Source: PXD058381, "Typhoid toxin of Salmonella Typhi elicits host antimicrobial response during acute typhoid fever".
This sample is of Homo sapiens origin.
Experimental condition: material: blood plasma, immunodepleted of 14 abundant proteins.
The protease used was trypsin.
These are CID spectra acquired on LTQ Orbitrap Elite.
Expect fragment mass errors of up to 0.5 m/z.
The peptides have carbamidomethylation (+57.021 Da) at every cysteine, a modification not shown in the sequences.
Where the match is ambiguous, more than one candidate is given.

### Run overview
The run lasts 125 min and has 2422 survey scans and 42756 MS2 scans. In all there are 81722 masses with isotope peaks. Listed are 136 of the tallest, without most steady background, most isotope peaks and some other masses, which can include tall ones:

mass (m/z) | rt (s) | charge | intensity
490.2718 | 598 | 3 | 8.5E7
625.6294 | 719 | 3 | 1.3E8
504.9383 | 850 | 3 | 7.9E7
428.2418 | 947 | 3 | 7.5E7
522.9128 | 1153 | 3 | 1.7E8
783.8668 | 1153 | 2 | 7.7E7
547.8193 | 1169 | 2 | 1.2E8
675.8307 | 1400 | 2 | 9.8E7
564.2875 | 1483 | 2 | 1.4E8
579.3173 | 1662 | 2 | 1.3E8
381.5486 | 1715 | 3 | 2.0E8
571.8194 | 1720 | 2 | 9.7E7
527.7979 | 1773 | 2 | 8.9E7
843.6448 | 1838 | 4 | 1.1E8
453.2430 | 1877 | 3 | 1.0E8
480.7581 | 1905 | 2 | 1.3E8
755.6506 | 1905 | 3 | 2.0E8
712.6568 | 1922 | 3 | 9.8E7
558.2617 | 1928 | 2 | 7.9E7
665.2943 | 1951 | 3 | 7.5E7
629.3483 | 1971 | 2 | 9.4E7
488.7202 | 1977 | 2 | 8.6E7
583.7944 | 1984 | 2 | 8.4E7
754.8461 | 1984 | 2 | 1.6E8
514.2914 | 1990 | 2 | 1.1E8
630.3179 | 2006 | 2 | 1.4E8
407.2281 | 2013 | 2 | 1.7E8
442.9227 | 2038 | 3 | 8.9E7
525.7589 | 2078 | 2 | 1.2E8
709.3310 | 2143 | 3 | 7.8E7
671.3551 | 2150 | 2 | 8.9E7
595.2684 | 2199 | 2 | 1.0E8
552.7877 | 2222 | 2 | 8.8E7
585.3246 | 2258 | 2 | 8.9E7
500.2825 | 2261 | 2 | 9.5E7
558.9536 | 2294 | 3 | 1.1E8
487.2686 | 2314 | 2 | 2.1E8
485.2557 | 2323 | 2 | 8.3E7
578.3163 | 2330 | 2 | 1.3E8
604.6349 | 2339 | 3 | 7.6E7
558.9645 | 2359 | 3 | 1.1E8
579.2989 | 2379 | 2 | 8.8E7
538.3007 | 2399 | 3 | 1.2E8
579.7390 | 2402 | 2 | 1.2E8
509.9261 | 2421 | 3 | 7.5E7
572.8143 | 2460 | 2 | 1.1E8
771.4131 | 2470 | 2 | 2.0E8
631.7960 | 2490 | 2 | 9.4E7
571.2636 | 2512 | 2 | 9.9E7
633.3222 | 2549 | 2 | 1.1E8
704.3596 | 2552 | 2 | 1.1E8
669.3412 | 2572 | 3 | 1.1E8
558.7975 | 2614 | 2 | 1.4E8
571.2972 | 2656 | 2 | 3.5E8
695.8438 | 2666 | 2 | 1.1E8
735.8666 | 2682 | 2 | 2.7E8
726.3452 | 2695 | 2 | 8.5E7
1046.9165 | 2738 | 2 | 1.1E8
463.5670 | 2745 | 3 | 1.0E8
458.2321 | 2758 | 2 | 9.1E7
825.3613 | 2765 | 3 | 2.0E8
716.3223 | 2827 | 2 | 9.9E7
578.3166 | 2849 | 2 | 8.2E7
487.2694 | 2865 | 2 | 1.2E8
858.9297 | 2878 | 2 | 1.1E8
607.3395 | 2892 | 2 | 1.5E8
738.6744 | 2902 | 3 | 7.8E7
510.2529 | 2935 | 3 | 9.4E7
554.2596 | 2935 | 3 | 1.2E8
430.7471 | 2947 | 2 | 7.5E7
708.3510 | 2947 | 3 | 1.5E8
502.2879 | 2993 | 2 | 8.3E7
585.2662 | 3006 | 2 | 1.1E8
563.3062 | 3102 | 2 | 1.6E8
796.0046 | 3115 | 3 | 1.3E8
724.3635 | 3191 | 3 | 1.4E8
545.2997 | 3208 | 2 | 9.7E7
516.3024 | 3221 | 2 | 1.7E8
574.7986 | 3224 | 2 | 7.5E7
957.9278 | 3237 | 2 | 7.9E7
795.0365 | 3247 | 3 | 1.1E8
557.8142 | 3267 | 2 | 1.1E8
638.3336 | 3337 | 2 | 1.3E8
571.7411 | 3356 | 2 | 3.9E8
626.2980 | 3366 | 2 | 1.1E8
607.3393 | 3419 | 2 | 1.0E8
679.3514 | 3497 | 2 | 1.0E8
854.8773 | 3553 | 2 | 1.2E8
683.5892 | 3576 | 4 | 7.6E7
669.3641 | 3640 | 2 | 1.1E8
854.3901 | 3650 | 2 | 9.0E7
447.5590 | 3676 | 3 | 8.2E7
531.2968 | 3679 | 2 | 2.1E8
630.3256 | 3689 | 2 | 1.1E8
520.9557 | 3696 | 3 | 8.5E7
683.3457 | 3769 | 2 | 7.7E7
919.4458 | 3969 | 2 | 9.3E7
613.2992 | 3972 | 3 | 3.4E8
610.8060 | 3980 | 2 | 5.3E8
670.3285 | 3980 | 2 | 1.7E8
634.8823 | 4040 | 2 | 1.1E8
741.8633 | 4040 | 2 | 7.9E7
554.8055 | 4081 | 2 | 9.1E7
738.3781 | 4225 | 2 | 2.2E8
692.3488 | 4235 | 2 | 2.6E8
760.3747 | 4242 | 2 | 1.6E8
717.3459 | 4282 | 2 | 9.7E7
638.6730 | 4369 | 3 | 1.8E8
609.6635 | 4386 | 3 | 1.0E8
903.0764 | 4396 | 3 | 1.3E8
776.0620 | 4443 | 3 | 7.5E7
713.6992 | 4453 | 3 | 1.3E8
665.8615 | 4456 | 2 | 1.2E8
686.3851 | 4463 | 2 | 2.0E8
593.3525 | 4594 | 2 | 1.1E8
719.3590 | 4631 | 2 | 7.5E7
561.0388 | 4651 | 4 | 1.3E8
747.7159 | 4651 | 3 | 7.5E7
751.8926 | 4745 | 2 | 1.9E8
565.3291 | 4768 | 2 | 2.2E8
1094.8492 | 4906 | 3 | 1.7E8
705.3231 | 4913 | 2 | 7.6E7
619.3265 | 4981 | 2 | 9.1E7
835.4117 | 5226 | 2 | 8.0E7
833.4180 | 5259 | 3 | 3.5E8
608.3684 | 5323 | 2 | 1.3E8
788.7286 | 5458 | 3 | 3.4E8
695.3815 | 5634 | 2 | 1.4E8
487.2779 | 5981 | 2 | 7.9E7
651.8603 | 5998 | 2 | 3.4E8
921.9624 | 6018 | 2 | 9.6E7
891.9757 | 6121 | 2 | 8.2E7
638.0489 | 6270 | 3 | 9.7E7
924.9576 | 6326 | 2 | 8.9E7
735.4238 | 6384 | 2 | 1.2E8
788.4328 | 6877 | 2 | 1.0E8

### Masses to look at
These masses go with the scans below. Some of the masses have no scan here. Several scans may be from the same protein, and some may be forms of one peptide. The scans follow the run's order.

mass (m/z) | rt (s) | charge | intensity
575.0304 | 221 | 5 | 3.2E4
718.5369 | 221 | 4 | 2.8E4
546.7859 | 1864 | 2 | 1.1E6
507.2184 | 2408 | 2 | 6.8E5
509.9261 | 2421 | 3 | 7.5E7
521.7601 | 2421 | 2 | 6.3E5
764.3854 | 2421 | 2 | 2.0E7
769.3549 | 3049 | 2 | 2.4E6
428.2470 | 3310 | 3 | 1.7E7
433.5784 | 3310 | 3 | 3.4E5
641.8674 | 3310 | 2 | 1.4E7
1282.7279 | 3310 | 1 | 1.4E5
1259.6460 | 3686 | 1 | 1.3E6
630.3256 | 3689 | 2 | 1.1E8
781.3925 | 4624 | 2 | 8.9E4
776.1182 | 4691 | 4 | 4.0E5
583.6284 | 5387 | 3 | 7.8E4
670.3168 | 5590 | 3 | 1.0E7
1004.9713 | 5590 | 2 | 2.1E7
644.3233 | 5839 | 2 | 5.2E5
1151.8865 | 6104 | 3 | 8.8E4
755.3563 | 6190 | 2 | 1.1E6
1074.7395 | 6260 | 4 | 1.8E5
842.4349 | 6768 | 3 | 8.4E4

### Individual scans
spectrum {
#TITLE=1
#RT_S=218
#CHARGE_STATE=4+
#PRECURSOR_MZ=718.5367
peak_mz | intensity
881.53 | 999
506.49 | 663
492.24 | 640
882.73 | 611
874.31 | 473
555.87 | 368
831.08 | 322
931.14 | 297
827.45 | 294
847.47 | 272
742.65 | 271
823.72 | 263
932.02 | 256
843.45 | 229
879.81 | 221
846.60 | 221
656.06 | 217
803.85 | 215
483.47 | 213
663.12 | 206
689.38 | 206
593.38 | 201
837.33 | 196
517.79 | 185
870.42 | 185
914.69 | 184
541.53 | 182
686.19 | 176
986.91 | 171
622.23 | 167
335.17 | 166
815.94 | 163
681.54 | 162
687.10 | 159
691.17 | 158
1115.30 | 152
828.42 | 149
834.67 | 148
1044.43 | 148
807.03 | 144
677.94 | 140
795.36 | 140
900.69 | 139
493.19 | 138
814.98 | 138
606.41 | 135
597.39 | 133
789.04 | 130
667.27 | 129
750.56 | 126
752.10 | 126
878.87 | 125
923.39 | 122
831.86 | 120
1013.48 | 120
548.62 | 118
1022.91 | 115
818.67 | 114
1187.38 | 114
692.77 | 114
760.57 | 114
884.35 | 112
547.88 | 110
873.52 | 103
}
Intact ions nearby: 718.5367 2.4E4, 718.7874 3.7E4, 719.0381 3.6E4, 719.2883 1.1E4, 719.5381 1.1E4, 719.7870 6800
Peak labels: [(335.17, "y2"), (593.38, "y4"), (827.45, "y6"), (884.35, "y7"), (1044.43, "y8"), (1115.30, "y9"), (831.08, "y14++"), (881.53, "y15++"), (931.14, "y16++"), (663.12, "b5"), (874.31, "b8"), (506.49, "b9++"), (555.87, "b10++"), (814.98, "b14++"), (843.45, "b15++"), (878.87, "b16++"), (914.69, "b17++"), (1022.91, "b19++"), (606.41, "b11++ or b4"), (828.42, "y6 isotope")]
Peptide: RCECGPGGHVTCQEGAACGPHEECR, probability 99%
Protein: IgGFc-binding protein (FCGBP, Q9Y6R7)

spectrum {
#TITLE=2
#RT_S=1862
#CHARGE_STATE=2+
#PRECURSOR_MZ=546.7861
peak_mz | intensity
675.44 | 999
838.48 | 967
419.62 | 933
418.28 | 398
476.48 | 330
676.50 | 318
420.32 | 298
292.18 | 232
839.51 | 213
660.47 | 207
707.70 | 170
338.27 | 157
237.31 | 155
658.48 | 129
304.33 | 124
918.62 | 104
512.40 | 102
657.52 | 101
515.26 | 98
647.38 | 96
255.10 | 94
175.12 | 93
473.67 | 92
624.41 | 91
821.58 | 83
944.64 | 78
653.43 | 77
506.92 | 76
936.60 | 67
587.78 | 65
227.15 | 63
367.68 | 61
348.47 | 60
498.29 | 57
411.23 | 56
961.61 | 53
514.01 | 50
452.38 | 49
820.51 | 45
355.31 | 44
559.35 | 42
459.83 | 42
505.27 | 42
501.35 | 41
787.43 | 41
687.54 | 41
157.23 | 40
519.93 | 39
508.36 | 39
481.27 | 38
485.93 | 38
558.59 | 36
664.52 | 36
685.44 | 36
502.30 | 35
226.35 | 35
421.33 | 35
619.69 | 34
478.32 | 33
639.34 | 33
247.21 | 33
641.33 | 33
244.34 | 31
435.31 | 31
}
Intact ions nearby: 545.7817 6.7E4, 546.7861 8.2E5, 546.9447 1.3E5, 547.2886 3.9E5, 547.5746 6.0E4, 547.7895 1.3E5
Peak labels: [(175.12, "y1"), (304.33, "y2"), (675.44, "y5"), (838.48, "y6"), (419.62, "y6++"), (476.48, "y7++"), (255.10, "b2"), (918.62, "b7"), (157.23, "y1-H2O"), (820.51, "y6-H2O"), (237.31, "b2-H2O"), (657.52, "b5-H2O"), (227.15, "a2"), (338.27, "y5++ or b5++"), (418.28, "y3 or b3"), (658.48, "b5-NH3 or y5-NH3"), (676.50, "y5 isotope"), (839.51, "y6 isotope")]
Peptide: (fo)-IIYKENER, probability 85% / none of these, probability 15%
Protein: Complement factor H (CFH, P08603)

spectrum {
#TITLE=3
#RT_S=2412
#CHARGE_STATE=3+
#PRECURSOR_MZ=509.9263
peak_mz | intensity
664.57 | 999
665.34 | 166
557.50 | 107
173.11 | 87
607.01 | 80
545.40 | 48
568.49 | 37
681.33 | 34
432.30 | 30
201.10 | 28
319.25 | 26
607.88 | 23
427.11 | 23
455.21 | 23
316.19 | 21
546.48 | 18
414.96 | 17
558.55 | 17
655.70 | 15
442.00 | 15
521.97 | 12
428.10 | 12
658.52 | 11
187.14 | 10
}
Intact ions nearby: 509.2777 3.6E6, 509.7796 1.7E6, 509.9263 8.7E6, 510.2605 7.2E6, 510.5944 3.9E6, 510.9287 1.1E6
Peak labels: [(557.50, "y10++"), (607.01, "y11++"), (664.57, "y12++"), (201.10, "b2"), (316.19, "b3"), (173.11, "a2")]
Peptide: SIDVACHPGYALPK, probability 90%
Protein: Complement factor H (CFH, P08603)

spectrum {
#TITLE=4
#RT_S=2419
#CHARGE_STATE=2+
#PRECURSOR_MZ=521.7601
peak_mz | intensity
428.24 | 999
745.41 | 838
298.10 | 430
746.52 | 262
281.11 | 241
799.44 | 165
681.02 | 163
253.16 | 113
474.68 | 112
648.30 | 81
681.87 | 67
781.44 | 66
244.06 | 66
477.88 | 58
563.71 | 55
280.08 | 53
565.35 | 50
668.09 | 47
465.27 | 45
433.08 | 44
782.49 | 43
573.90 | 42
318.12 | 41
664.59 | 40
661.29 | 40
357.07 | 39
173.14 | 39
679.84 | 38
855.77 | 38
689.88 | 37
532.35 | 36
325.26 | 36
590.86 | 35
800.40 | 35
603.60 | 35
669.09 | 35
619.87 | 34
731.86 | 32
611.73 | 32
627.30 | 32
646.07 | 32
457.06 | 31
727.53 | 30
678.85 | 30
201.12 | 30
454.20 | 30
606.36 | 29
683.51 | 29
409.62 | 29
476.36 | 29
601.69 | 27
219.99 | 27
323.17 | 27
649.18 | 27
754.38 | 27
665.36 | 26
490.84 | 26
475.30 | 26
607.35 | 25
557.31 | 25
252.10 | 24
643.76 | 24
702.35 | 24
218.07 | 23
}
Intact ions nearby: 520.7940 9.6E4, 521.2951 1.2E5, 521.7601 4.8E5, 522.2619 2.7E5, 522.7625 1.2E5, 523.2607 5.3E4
Peak labels: [(244.06, "y2"), (428.24, "y4"), (648.30, "y6"), (745.41, "y7"), (298.10, "b2"), (799.44, "b7"), (280.08, "b2-H2O"), (281.11, "b2-NH3"), (649.18, "y6 isotope"), (746.52, "y7 isotope"), (800.40, "b7 isotope")]
Peptide: CHPGYALPK, probability 99%
Protein: Complement factor H (CFH, P08603)

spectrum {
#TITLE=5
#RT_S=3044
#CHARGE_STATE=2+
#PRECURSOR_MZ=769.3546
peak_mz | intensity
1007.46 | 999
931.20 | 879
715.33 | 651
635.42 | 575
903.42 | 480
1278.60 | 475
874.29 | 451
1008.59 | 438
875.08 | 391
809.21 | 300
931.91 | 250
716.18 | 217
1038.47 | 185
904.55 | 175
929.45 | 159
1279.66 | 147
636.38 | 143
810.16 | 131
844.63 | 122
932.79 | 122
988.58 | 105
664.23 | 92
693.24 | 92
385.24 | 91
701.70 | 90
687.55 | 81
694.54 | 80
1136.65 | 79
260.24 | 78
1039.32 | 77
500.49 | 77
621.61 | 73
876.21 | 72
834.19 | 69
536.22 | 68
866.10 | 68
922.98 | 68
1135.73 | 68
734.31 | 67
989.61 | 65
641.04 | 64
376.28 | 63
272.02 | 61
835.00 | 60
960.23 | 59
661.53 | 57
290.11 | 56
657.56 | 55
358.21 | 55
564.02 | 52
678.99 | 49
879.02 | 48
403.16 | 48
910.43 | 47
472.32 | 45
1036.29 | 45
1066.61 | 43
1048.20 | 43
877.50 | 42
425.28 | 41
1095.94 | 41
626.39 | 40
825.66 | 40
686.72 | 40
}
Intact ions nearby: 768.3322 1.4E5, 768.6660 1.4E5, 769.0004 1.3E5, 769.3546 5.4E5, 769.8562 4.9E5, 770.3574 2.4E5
Peak labels: [(260.24, "y2"), (472.32, "y4"), (635.42, "y5"), (910.43, "y7"), (1007.46, "y8"), (290.11, "b2"), (403.16, "b3"), (903.42, "b7"), (1066.61, "b8"), (1278.60, "b10"), (358.21, "y3-NH3"), (272.02, "b2-H2O"), (385.24, "b3-H2O"), (687.55, "b11-H2O++"), (1038.47, "a8"), (636.38, "y5 isotope"), (904.55, "b7 isotope"), (1008.59, "y8 isotope"), (1279.66, "b10 isotope")]
Peptide: (fo)-CTLKPCDYPDIK, probability 85% / CT(fo)LKPCDYPDIK, probability 5%
Protein: Complement factor H (CFH, P08603)

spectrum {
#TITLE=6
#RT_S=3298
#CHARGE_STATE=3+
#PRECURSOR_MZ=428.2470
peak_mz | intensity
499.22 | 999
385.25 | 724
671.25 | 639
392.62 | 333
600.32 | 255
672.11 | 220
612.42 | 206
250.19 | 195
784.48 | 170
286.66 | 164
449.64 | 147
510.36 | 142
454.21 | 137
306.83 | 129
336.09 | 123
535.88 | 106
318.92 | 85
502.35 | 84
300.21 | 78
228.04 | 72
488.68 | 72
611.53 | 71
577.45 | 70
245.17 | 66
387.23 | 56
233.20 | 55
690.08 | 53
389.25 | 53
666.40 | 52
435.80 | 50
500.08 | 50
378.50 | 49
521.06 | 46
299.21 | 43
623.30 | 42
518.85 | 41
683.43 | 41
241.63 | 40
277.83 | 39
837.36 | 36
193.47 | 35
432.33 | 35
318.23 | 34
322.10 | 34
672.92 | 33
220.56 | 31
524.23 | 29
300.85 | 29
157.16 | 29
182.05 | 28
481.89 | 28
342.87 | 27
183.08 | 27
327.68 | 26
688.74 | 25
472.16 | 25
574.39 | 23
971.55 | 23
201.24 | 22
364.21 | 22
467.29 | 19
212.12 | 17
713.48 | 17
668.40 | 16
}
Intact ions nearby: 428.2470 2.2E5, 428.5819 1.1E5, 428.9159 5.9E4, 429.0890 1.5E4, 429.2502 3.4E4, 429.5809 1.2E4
Peak labels: [(385.25, "y3"), (499.22, "y4"), (250.19, "y4++"), (612.42, "y5"), (306.83, "y5++"), (683.43, "y6"), (600.32, "b5"), (300.85, "b5++"), (671.25, "b6"), (336.09, "b6++"), (784.48, "b7"), (392.62, "b7++"), (449.64, "b8++"), (666.40, "y6-NH3"), (500.08, "y4 isotope"), (672.11, "b6 isotope")]
Peptide: KGEWVALNPLR, probability 99%
Protein: Complement factor H (CFH, P08603)

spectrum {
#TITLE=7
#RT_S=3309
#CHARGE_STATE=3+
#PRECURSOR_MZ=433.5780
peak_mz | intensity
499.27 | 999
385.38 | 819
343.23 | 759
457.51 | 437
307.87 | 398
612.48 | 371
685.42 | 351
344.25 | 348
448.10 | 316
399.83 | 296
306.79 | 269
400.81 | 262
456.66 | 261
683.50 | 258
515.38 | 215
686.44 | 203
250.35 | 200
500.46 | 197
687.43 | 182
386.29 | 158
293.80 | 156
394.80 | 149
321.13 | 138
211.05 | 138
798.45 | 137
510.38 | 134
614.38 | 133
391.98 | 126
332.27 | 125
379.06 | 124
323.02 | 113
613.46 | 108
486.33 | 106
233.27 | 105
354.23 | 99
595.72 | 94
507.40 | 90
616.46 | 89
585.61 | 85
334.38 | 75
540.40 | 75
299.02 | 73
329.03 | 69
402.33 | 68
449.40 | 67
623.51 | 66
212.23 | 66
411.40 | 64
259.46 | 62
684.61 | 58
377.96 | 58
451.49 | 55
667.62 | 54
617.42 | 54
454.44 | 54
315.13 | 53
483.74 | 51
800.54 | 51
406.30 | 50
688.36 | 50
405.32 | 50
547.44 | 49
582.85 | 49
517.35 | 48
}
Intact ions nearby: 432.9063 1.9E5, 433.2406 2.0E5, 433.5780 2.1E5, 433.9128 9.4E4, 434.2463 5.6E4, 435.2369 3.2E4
Compared with scan 6, this peptide measures about 15.99 Da heavier. Shared peaks include scan 6's y3, y4, y5, y5++ and y6. Shifted by that mass: that scan's b5 to 616.46, b7 to 800.54.
Peak labels: [(385.38, "y3"), (499.27, "y4"), (612.48, "y5"), (306.79, "y5++"), (683.50, "y6"), (315.13, "b3"), (517.35, "b4"), (616.46, "b5"), (800.54, "b7"), (250.35, "y4++ or b4-H2O++"), (391.98, "y7++ or b7-H2O++"), (386.29, "y3 isotope"), (500.46, "y4 isotope"), (613.46, "y5 isotope"), (684.61, "y6 isotope")]
Peptide: KGEW(ox)VALNPLR, probability 75% / none of these, probability 25%
Protein: Complement factor H (CFH, P08603), if the peptide is right

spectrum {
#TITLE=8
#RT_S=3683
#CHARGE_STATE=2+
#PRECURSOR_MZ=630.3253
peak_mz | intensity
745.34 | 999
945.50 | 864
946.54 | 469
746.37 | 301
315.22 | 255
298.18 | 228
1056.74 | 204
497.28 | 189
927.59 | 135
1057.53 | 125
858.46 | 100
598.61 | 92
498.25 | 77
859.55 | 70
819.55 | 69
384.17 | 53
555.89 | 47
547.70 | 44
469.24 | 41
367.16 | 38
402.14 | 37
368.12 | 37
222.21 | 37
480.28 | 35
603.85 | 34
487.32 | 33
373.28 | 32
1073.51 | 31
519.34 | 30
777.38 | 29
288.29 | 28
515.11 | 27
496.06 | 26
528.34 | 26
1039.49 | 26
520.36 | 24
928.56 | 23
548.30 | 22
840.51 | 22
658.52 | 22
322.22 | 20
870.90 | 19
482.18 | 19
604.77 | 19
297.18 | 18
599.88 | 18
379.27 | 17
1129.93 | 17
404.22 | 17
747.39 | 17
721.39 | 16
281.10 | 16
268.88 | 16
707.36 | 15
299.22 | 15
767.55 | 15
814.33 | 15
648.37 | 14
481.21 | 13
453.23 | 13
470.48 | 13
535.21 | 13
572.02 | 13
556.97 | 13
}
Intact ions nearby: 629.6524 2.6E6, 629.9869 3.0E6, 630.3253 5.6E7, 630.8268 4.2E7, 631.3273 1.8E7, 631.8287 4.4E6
Peak labels: [(535.21, "y4"), (745.34, "y6"), (373.28, "y6++"), (858.46, "y7"), (945.50, "y8"), (1073.51, "y9"), (315.22, "b2"), (402.14, "b3"), (515.11, "b4"), (840.51, "y7-H2O"), (927.59, "y8-H2O"), (298.18, "b2-NH3"), (384.17, "b3-H2O"), (497.28, "b4-H2O"), (487.32, "a4"), (746.37, "y6 isotope"), (859.55, "y7 isotope"), (946.54, "y8 isotope")]
Peptide: WQSIPLCVEK, probability 99%
Protein: Complement factor H (CFH, P08603)

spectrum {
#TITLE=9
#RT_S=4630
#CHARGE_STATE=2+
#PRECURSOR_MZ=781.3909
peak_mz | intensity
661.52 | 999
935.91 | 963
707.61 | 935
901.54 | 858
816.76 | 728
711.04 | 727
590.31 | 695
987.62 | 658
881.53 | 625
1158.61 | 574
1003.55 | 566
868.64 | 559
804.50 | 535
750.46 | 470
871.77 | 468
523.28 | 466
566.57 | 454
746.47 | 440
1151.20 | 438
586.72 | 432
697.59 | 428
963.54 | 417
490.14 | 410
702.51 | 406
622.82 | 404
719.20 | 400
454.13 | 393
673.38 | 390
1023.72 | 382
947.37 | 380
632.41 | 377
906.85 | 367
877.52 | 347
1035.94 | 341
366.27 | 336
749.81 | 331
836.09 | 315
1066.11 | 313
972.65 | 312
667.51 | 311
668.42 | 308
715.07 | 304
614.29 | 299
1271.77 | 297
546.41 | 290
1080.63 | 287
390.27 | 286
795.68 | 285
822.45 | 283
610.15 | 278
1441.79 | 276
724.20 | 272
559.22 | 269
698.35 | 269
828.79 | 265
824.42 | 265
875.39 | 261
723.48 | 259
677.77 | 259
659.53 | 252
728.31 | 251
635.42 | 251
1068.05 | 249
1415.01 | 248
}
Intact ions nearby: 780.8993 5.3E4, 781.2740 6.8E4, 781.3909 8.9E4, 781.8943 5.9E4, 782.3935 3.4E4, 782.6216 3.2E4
Peak labels: [(590.31, "y5"), (1003.55, "y9"), (566.57, "y10++"), (622.82, "y11++"), (901.54, "b8"), (972.65, "b9"), (1158.61, "b10")]
Peptide: FAVLQENVAWGN(deam)GR, probability 90%
Protein: IgGFc-binding protein (FCGBP, Q9Y6R7)

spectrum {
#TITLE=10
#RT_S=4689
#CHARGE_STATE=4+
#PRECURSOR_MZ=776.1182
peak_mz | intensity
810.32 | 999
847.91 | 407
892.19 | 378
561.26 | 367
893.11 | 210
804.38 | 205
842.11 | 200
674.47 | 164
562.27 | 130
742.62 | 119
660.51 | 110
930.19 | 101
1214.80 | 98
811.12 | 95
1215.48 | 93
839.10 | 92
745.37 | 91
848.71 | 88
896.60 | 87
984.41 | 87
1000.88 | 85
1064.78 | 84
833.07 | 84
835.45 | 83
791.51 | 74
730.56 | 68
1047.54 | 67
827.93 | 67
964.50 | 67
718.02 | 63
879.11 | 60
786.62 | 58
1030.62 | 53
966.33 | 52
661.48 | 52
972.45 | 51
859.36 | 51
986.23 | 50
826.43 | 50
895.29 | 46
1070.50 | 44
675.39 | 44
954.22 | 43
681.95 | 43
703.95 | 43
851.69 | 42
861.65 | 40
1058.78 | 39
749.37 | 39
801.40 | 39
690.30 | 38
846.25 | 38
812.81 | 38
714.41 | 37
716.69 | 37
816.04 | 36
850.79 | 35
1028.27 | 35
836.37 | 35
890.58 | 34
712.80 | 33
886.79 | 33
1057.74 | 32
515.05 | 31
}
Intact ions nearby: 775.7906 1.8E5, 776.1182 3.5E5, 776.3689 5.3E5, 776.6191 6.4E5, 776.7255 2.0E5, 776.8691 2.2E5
Peak labels: [(561.26, "y5"), (674.47, "y6"), (745.37, "y7"), (859.36, "y8"), (660.51, "y12++"), (833.07, "y22+++"), (835.45, "b14++"), (892.19, "b15++"), (984.41, "b17++"), (1214.80, "b21++"), (810.32, "b21+++"), (847.91, "b22+++"), (804.38, "y21+++ or b21-H2O+++"), (562.27, "y5 isotope"), (675.39, "y6 isotope")]
Peptide: WSHPPSCIKTDCLSLPSFENAIPMGEK, probability 99%
Protein: Complement factor H (CFH, P08603)

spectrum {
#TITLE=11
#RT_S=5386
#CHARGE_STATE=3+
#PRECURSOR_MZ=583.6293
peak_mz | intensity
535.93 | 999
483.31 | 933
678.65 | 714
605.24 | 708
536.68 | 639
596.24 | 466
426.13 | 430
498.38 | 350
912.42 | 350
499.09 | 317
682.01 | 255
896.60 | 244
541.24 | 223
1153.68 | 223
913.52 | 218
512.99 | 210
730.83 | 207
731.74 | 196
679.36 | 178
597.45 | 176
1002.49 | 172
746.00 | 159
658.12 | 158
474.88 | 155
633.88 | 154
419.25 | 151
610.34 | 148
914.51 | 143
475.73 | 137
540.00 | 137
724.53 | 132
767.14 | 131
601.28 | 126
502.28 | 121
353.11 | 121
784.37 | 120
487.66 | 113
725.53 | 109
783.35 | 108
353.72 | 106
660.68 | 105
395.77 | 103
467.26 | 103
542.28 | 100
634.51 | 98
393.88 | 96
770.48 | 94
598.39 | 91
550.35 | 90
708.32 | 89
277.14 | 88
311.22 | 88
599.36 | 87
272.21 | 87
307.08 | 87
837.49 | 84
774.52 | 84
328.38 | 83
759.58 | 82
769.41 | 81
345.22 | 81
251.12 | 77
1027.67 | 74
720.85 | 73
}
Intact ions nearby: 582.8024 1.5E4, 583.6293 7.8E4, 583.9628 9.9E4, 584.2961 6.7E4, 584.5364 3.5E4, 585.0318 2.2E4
Peak labels: [(426.13, "y3"), (483.31, "y4"), (596.24, "y5"), (724.53, "y6"), (837.49, "y7"), (419.25, "y7++"), (605.24, "y10++"), (678.65, "y11++"), (498.38, "y12+++"), (535.93, "y13+++"), (541.24, "b4"), (783.35, "b6"), (912.42, "b7"), (1153.68, "b9"), (633.88, "b10++"), (730.83, "b12++"), (272.21, "y2-NH3"), (542.28, "b4 isotope"), (913.52, "b7 isotope")]
Peptide: (fo)-DLHFLEELQLGHNR, probability 80% / none of these, probability 20%
Protein: Insulin-like growth factor-binding protein complex acid labile subunit (IGFALS, P35858), if the peptide is right

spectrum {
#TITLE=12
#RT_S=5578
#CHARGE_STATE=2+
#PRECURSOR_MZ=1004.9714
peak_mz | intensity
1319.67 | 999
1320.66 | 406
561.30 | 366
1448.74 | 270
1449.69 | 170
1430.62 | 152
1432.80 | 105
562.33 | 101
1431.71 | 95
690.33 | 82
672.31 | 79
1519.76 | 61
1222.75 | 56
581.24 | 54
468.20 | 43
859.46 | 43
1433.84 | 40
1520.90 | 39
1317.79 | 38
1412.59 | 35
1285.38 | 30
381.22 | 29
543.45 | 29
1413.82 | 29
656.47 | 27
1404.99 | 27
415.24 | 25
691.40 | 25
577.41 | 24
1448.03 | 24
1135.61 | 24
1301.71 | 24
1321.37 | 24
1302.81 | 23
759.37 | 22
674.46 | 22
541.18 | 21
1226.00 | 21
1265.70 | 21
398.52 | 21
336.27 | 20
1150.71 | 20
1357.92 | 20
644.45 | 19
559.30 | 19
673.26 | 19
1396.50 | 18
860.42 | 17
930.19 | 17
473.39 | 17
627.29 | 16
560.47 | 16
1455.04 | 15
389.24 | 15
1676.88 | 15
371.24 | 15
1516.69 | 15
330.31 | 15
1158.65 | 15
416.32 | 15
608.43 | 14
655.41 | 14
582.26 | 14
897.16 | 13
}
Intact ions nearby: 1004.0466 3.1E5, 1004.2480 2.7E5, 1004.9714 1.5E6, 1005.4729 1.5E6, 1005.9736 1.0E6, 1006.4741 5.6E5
Relative to scan 10, this peptide measures about 1092.52 Da lighter. The peaks in common include scan 10's y5, y6 and y8.
Peak labels: [(561.30, "y5"), (674.46, "y6"), (859.46, "y8"), (1135.61, "y10"), (1222.75, "y11"), (1319.67, "y12"), (1432.80, "y13"), (1519.76, "y14"), (577.41, "b5"), (690.33, "b6"), (1448.74, "b13"), (656.47, "y6-H2O"), (1301.71, "y12-H2O"), (559.30, "b5-H2O"), (672.31, "b6-H2O"), (1430.62, "b13-H2O"), (759.37, "a7"), (562.33, "y5 isotope"), (673.26, "b6-H2O isotope"), (691.40, "b6 isotope"), (860.42, "y8 isotope"), (1302.81, "y12-H2O isotope"), (1320.66, "y12 isotope"), (1433.84, "y13 isotope"), (1449.69, "b13 isotope"), (1520.90, "y14 isotope")]
Peptide: TDCLSLPSFENAIPMGEK, probability 99%
Protein: Complement factor H (CFH, P08603)

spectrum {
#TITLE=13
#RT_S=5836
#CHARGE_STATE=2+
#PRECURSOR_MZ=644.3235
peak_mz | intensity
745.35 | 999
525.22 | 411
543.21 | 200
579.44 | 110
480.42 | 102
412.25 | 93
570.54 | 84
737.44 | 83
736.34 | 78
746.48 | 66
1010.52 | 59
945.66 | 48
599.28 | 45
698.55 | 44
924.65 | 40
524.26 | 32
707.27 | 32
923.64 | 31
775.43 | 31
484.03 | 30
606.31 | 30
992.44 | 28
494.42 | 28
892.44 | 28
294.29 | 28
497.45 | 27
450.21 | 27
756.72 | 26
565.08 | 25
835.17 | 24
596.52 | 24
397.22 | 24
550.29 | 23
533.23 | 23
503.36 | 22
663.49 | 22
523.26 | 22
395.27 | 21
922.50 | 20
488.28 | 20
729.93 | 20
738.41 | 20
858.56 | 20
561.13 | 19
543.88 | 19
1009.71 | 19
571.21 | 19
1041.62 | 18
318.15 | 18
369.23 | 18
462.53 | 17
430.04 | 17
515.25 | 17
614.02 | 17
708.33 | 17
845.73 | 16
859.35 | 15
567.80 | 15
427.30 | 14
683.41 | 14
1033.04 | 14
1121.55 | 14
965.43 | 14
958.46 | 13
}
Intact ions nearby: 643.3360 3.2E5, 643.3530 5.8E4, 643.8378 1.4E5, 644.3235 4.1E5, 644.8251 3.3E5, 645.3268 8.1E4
Peak labels: [(745.35, "y6"), (945.66, "y8"), (543.21, "b4"), (412.25, "b3-H2O"), (525.22, "b4-H2O"), (736.34, "b6-NH3"), (746.48, "y6 isotope")]
Peptide: (fo)-WQSIPLCVEK, probability 30% / none of these, probability 70%
Protein: Complement factor H (CFH, P08603), if the peptide is right

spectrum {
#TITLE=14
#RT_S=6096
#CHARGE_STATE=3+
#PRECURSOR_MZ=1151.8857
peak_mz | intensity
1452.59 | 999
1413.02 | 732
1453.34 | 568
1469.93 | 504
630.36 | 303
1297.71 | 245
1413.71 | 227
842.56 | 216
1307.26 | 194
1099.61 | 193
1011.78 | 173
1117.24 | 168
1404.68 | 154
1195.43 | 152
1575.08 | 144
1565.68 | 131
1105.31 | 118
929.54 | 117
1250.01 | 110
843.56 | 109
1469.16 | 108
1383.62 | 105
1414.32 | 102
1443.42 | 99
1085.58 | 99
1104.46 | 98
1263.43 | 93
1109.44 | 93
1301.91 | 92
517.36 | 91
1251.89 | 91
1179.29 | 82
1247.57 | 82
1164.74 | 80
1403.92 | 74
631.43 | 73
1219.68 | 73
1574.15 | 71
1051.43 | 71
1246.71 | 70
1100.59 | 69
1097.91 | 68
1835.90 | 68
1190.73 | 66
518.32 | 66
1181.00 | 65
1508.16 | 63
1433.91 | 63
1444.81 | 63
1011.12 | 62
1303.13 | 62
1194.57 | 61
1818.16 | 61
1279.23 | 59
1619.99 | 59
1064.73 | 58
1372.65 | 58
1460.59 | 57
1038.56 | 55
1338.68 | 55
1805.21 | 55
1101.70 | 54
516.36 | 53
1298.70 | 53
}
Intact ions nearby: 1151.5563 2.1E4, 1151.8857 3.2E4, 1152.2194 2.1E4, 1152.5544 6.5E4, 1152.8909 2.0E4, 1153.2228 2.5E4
Peak labels: [(517.36, "y4"), (630.36, "y5"), (842.56, "y7"), (929.54, "y8"), (1099.61, "y10"), (1246.71, "y11"), (1383.62, "y12"), (1011.12, "y17++"), (1301.91, "y23++"), (1452.59, "y26++"), (1104.46, "b19++"), (1263.43, "b22++"), (1413.02, "b25++"), (1469.16, "b26++"), (1574.15, "b28++"), (1443.42, "y26-H2O++"), (1297.71, "b23-H2O++"), (1038.56, "a9"), (1565.68, "b28-H2O++ or b28-NH3++"), (631.43, "y5 isotope"), (843.56, "y7 isotope"), (1100.59, "y10 isotope")]
Peptide: (fo)-FSCKPGFTIVGPNSVQCYHFGLSPDLPICK, probability 30% / FS(fo)CKPGFTIVGPNSVQCYHFGLSPDLPICK, probability 5% / none of these, probability 65%
Protein: Complement factor H (CFH, P08603), if the peptide is right

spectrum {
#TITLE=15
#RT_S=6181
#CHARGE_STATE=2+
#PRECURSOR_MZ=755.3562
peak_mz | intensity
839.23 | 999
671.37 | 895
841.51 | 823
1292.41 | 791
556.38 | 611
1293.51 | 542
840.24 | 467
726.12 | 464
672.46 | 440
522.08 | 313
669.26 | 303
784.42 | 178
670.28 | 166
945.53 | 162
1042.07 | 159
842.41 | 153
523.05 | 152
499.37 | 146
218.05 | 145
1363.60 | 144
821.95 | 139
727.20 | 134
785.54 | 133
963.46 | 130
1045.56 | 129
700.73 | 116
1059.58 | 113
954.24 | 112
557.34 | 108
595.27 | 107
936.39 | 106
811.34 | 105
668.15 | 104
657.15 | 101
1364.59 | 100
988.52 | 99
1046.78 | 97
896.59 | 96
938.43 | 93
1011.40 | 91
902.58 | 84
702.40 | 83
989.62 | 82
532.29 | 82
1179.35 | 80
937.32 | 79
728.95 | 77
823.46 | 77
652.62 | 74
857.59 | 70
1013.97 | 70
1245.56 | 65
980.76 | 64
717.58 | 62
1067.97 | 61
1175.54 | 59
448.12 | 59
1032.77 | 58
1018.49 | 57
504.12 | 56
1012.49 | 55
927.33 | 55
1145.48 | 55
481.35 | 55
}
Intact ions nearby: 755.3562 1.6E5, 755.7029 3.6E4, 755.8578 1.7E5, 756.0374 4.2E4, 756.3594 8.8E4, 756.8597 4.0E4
Peak labels: [(218.05, "y2"), (499.37, "y5"), (556.38, "y6"), (671.37, "y7"), (784.42, "y8"), (841.51, "y9"), (988.52, "y10"), (1045.56, "y11"), (522.08, "b4"), (669.26, "b5"), (726.12, "b6"), (839.23, "b7"), (954.24, "b8"), (1011.40, "b9"), (1179.35, "b11"), (1292.41, "b12"), (1363.60, "b13"), (481.35, "y5-H2O"), (823.46, "y9-H2O"), (448.12, "b3-NH3"), (504.12, "b4-H2O"), (936.39, "b8-H2O"), (811.34, "a7"), (557.34, "y6 isotope"), (670.28, "b5 isotope"), (672.46, "y7 isotope"), (727.20, "b6 isotope"), (840.24, "b7 isotope"), (842.41, "y9 isotope"), (937.32, "b8-H2O isotope"), (1012.49, "b9 isotope"), (1293.51, "b12 isotope"), (1364.59, "b13 isotope")]
Peptide: (fo)-CFEGFGIDGPAIAK, probability 85% / none of these, probability 15%
Protein: Complement factor H (CFH, P08603)

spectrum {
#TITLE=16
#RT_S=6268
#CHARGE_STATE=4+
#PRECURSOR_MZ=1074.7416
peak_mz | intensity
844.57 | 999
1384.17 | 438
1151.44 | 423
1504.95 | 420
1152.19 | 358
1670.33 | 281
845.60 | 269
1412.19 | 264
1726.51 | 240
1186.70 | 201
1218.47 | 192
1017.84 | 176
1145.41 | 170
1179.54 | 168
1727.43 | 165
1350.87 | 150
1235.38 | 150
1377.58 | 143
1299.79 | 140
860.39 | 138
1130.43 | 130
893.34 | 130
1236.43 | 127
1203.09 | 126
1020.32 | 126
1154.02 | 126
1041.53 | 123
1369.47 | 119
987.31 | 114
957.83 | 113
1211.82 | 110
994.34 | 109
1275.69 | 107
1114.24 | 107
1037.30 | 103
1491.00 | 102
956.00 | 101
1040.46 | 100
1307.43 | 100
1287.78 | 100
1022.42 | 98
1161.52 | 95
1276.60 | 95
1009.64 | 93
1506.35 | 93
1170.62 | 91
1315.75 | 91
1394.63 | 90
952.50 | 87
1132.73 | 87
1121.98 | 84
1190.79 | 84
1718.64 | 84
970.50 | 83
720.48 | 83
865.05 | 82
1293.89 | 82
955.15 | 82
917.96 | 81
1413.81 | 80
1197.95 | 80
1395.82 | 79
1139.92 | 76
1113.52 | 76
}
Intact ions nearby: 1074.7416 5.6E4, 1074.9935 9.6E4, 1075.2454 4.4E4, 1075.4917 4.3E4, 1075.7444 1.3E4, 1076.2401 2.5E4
Peak labels: [(844.57, "y7"), (957.83, "y8"), (1287.78, "y11"), (1154.02, "y19++"), (1413.81, "y23++"), (1299.79, "b11"), (1504.95, "b25++"), (1726.51, "b29++"), (1040.46, "b9-H2O"), (1041.53, "b9-NH3"), (1186.70, "y10 or b10"), (845.60, "y7 isotope")]
Peptide: AVYTCNEGYQLLGEINYRECDTDGWTNDIPICEVVK picked at isotope +1, probability 85% / none of these, probability 15%
Protein: Complement factor H (CFH, P08603)

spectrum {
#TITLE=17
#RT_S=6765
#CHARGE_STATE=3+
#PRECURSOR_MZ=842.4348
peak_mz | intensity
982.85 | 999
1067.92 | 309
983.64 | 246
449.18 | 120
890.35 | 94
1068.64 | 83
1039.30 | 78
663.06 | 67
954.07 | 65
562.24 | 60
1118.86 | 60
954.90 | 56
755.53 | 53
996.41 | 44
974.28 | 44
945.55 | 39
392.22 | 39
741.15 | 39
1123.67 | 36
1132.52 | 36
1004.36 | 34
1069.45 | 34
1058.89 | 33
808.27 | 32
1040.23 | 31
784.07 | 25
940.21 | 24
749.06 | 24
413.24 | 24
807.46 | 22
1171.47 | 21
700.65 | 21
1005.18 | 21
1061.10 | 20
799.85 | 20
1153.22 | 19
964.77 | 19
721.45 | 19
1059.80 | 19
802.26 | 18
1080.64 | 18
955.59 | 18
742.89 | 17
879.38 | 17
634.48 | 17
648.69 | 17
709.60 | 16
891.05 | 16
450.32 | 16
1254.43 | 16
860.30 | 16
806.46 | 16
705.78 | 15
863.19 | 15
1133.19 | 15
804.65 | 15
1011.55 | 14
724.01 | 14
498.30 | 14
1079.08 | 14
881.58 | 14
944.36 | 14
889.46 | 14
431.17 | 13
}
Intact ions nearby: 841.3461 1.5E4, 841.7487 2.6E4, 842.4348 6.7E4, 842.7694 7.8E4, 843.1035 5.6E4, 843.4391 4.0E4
Peak labels: [(663.06, "y11++"), (890.35, "y15++"), (954.07, "y16++"), (982.85, "y17++"), (1039.30, "y18++"), (1067.92, "y19++"), (392.22, "b3"), (449.18, "b4"), (562.24, "b5"), (450.32, "b4 isotope")]
Peptide: (fo)-SFEGLGQLEVLTLDHNQLQEVK, probability 80% / S(fo)FEGLGQLEVLTLDHNQLQEVK, probability 5% / none of these, probability 15%
Protein: Insulin-like growth factor-binding protein complex acid labile subunit (IGFALS, P35858)

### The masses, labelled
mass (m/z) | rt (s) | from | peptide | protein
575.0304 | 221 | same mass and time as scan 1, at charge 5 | RCECGPGGHVTCQEGAACGPHEECR | FCGBP
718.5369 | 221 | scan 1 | RCECGPGGHVTCQEGAACGPHEECR | FCGBP
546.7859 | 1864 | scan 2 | (fo)-IIYKENER | CFH
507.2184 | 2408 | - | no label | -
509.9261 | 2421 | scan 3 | SIDVACHPGYALPK | CFH
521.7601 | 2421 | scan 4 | CHPGYALPK | CFH
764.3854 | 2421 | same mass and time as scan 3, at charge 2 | SIDVACHPGYALPK | CFH
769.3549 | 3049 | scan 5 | (fo)-CTLKPCDYPDIK (site uncertain) | CFH
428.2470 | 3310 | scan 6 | KGEWVALNPLR | CFH
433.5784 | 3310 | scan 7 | KGEW(ox)VALNPLR (uncertain) | CFH, if the peptide is right
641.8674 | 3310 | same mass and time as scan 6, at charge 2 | KGEWVALNPLR | CFH
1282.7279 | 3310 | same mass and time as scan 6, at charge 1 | KGEWVALNPLR | CFH
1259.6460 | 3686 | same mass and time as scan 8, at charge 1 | WQSIPLCVEK | CFH
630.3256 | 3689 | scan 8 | WQSIPLCVEK | CFH
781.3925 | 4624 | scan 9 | FAVLQENVAWGN(deam)GR | FCGBP
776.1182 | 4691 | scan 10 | WSHPPSCIKTDCLSLPSFENAIPMGEK | CFH
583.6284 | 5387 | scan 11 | (fo)-DLHFLEELQLGHNR (uncertain) | IGFALS, if the peptide is right
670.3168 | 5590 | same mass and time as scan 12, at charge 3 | TDCLSLPSFENAIPMGEK | CFH
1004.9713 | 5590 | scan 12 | TDCLSLPSFENAIPMGEK | CFH
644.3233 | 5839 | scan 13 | (fo)-WQSIPLCVEK (only a guess) | CFH, if the peptide is right
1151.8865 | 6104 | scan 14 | (fo)-FSCKPGFTIVGPNSVQCYHFGLSPDLPICK (only a guess) | CFH, if the peptide is right
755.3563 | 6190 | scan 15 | (fo)-CFEGFGIDGPAIAK | CFH
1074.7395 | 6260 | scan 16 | AVYTCNEGYQLLGEINYRECDTDGWTNDIPICEVVK picked at isotope +1 | CFH
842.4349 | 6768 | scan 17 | (fo)-SFEGLGQLEVLTLDHNQLQEVK (site uncertain) | IGFALS

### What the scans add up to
- Scans 1 and 9: 2 peptides of IgGFc-binding protein (FCGBP, Q9Y6R7). These scans cover residues 1291-1304 and 4816-4840 of its 5405 residues.
- Scans 2, 3, 4, 5, 6, 8, 10, 12, 15 and 16: 10 peptides of Complement factor H (CFH, P08603). These scans cover residues 68-78, 110-145, 225-232, 320-331, 411-424, 858-867, 959-972 and 978-1004 of its 1231 residues. Scans 7, 13 and 14 may belong here too.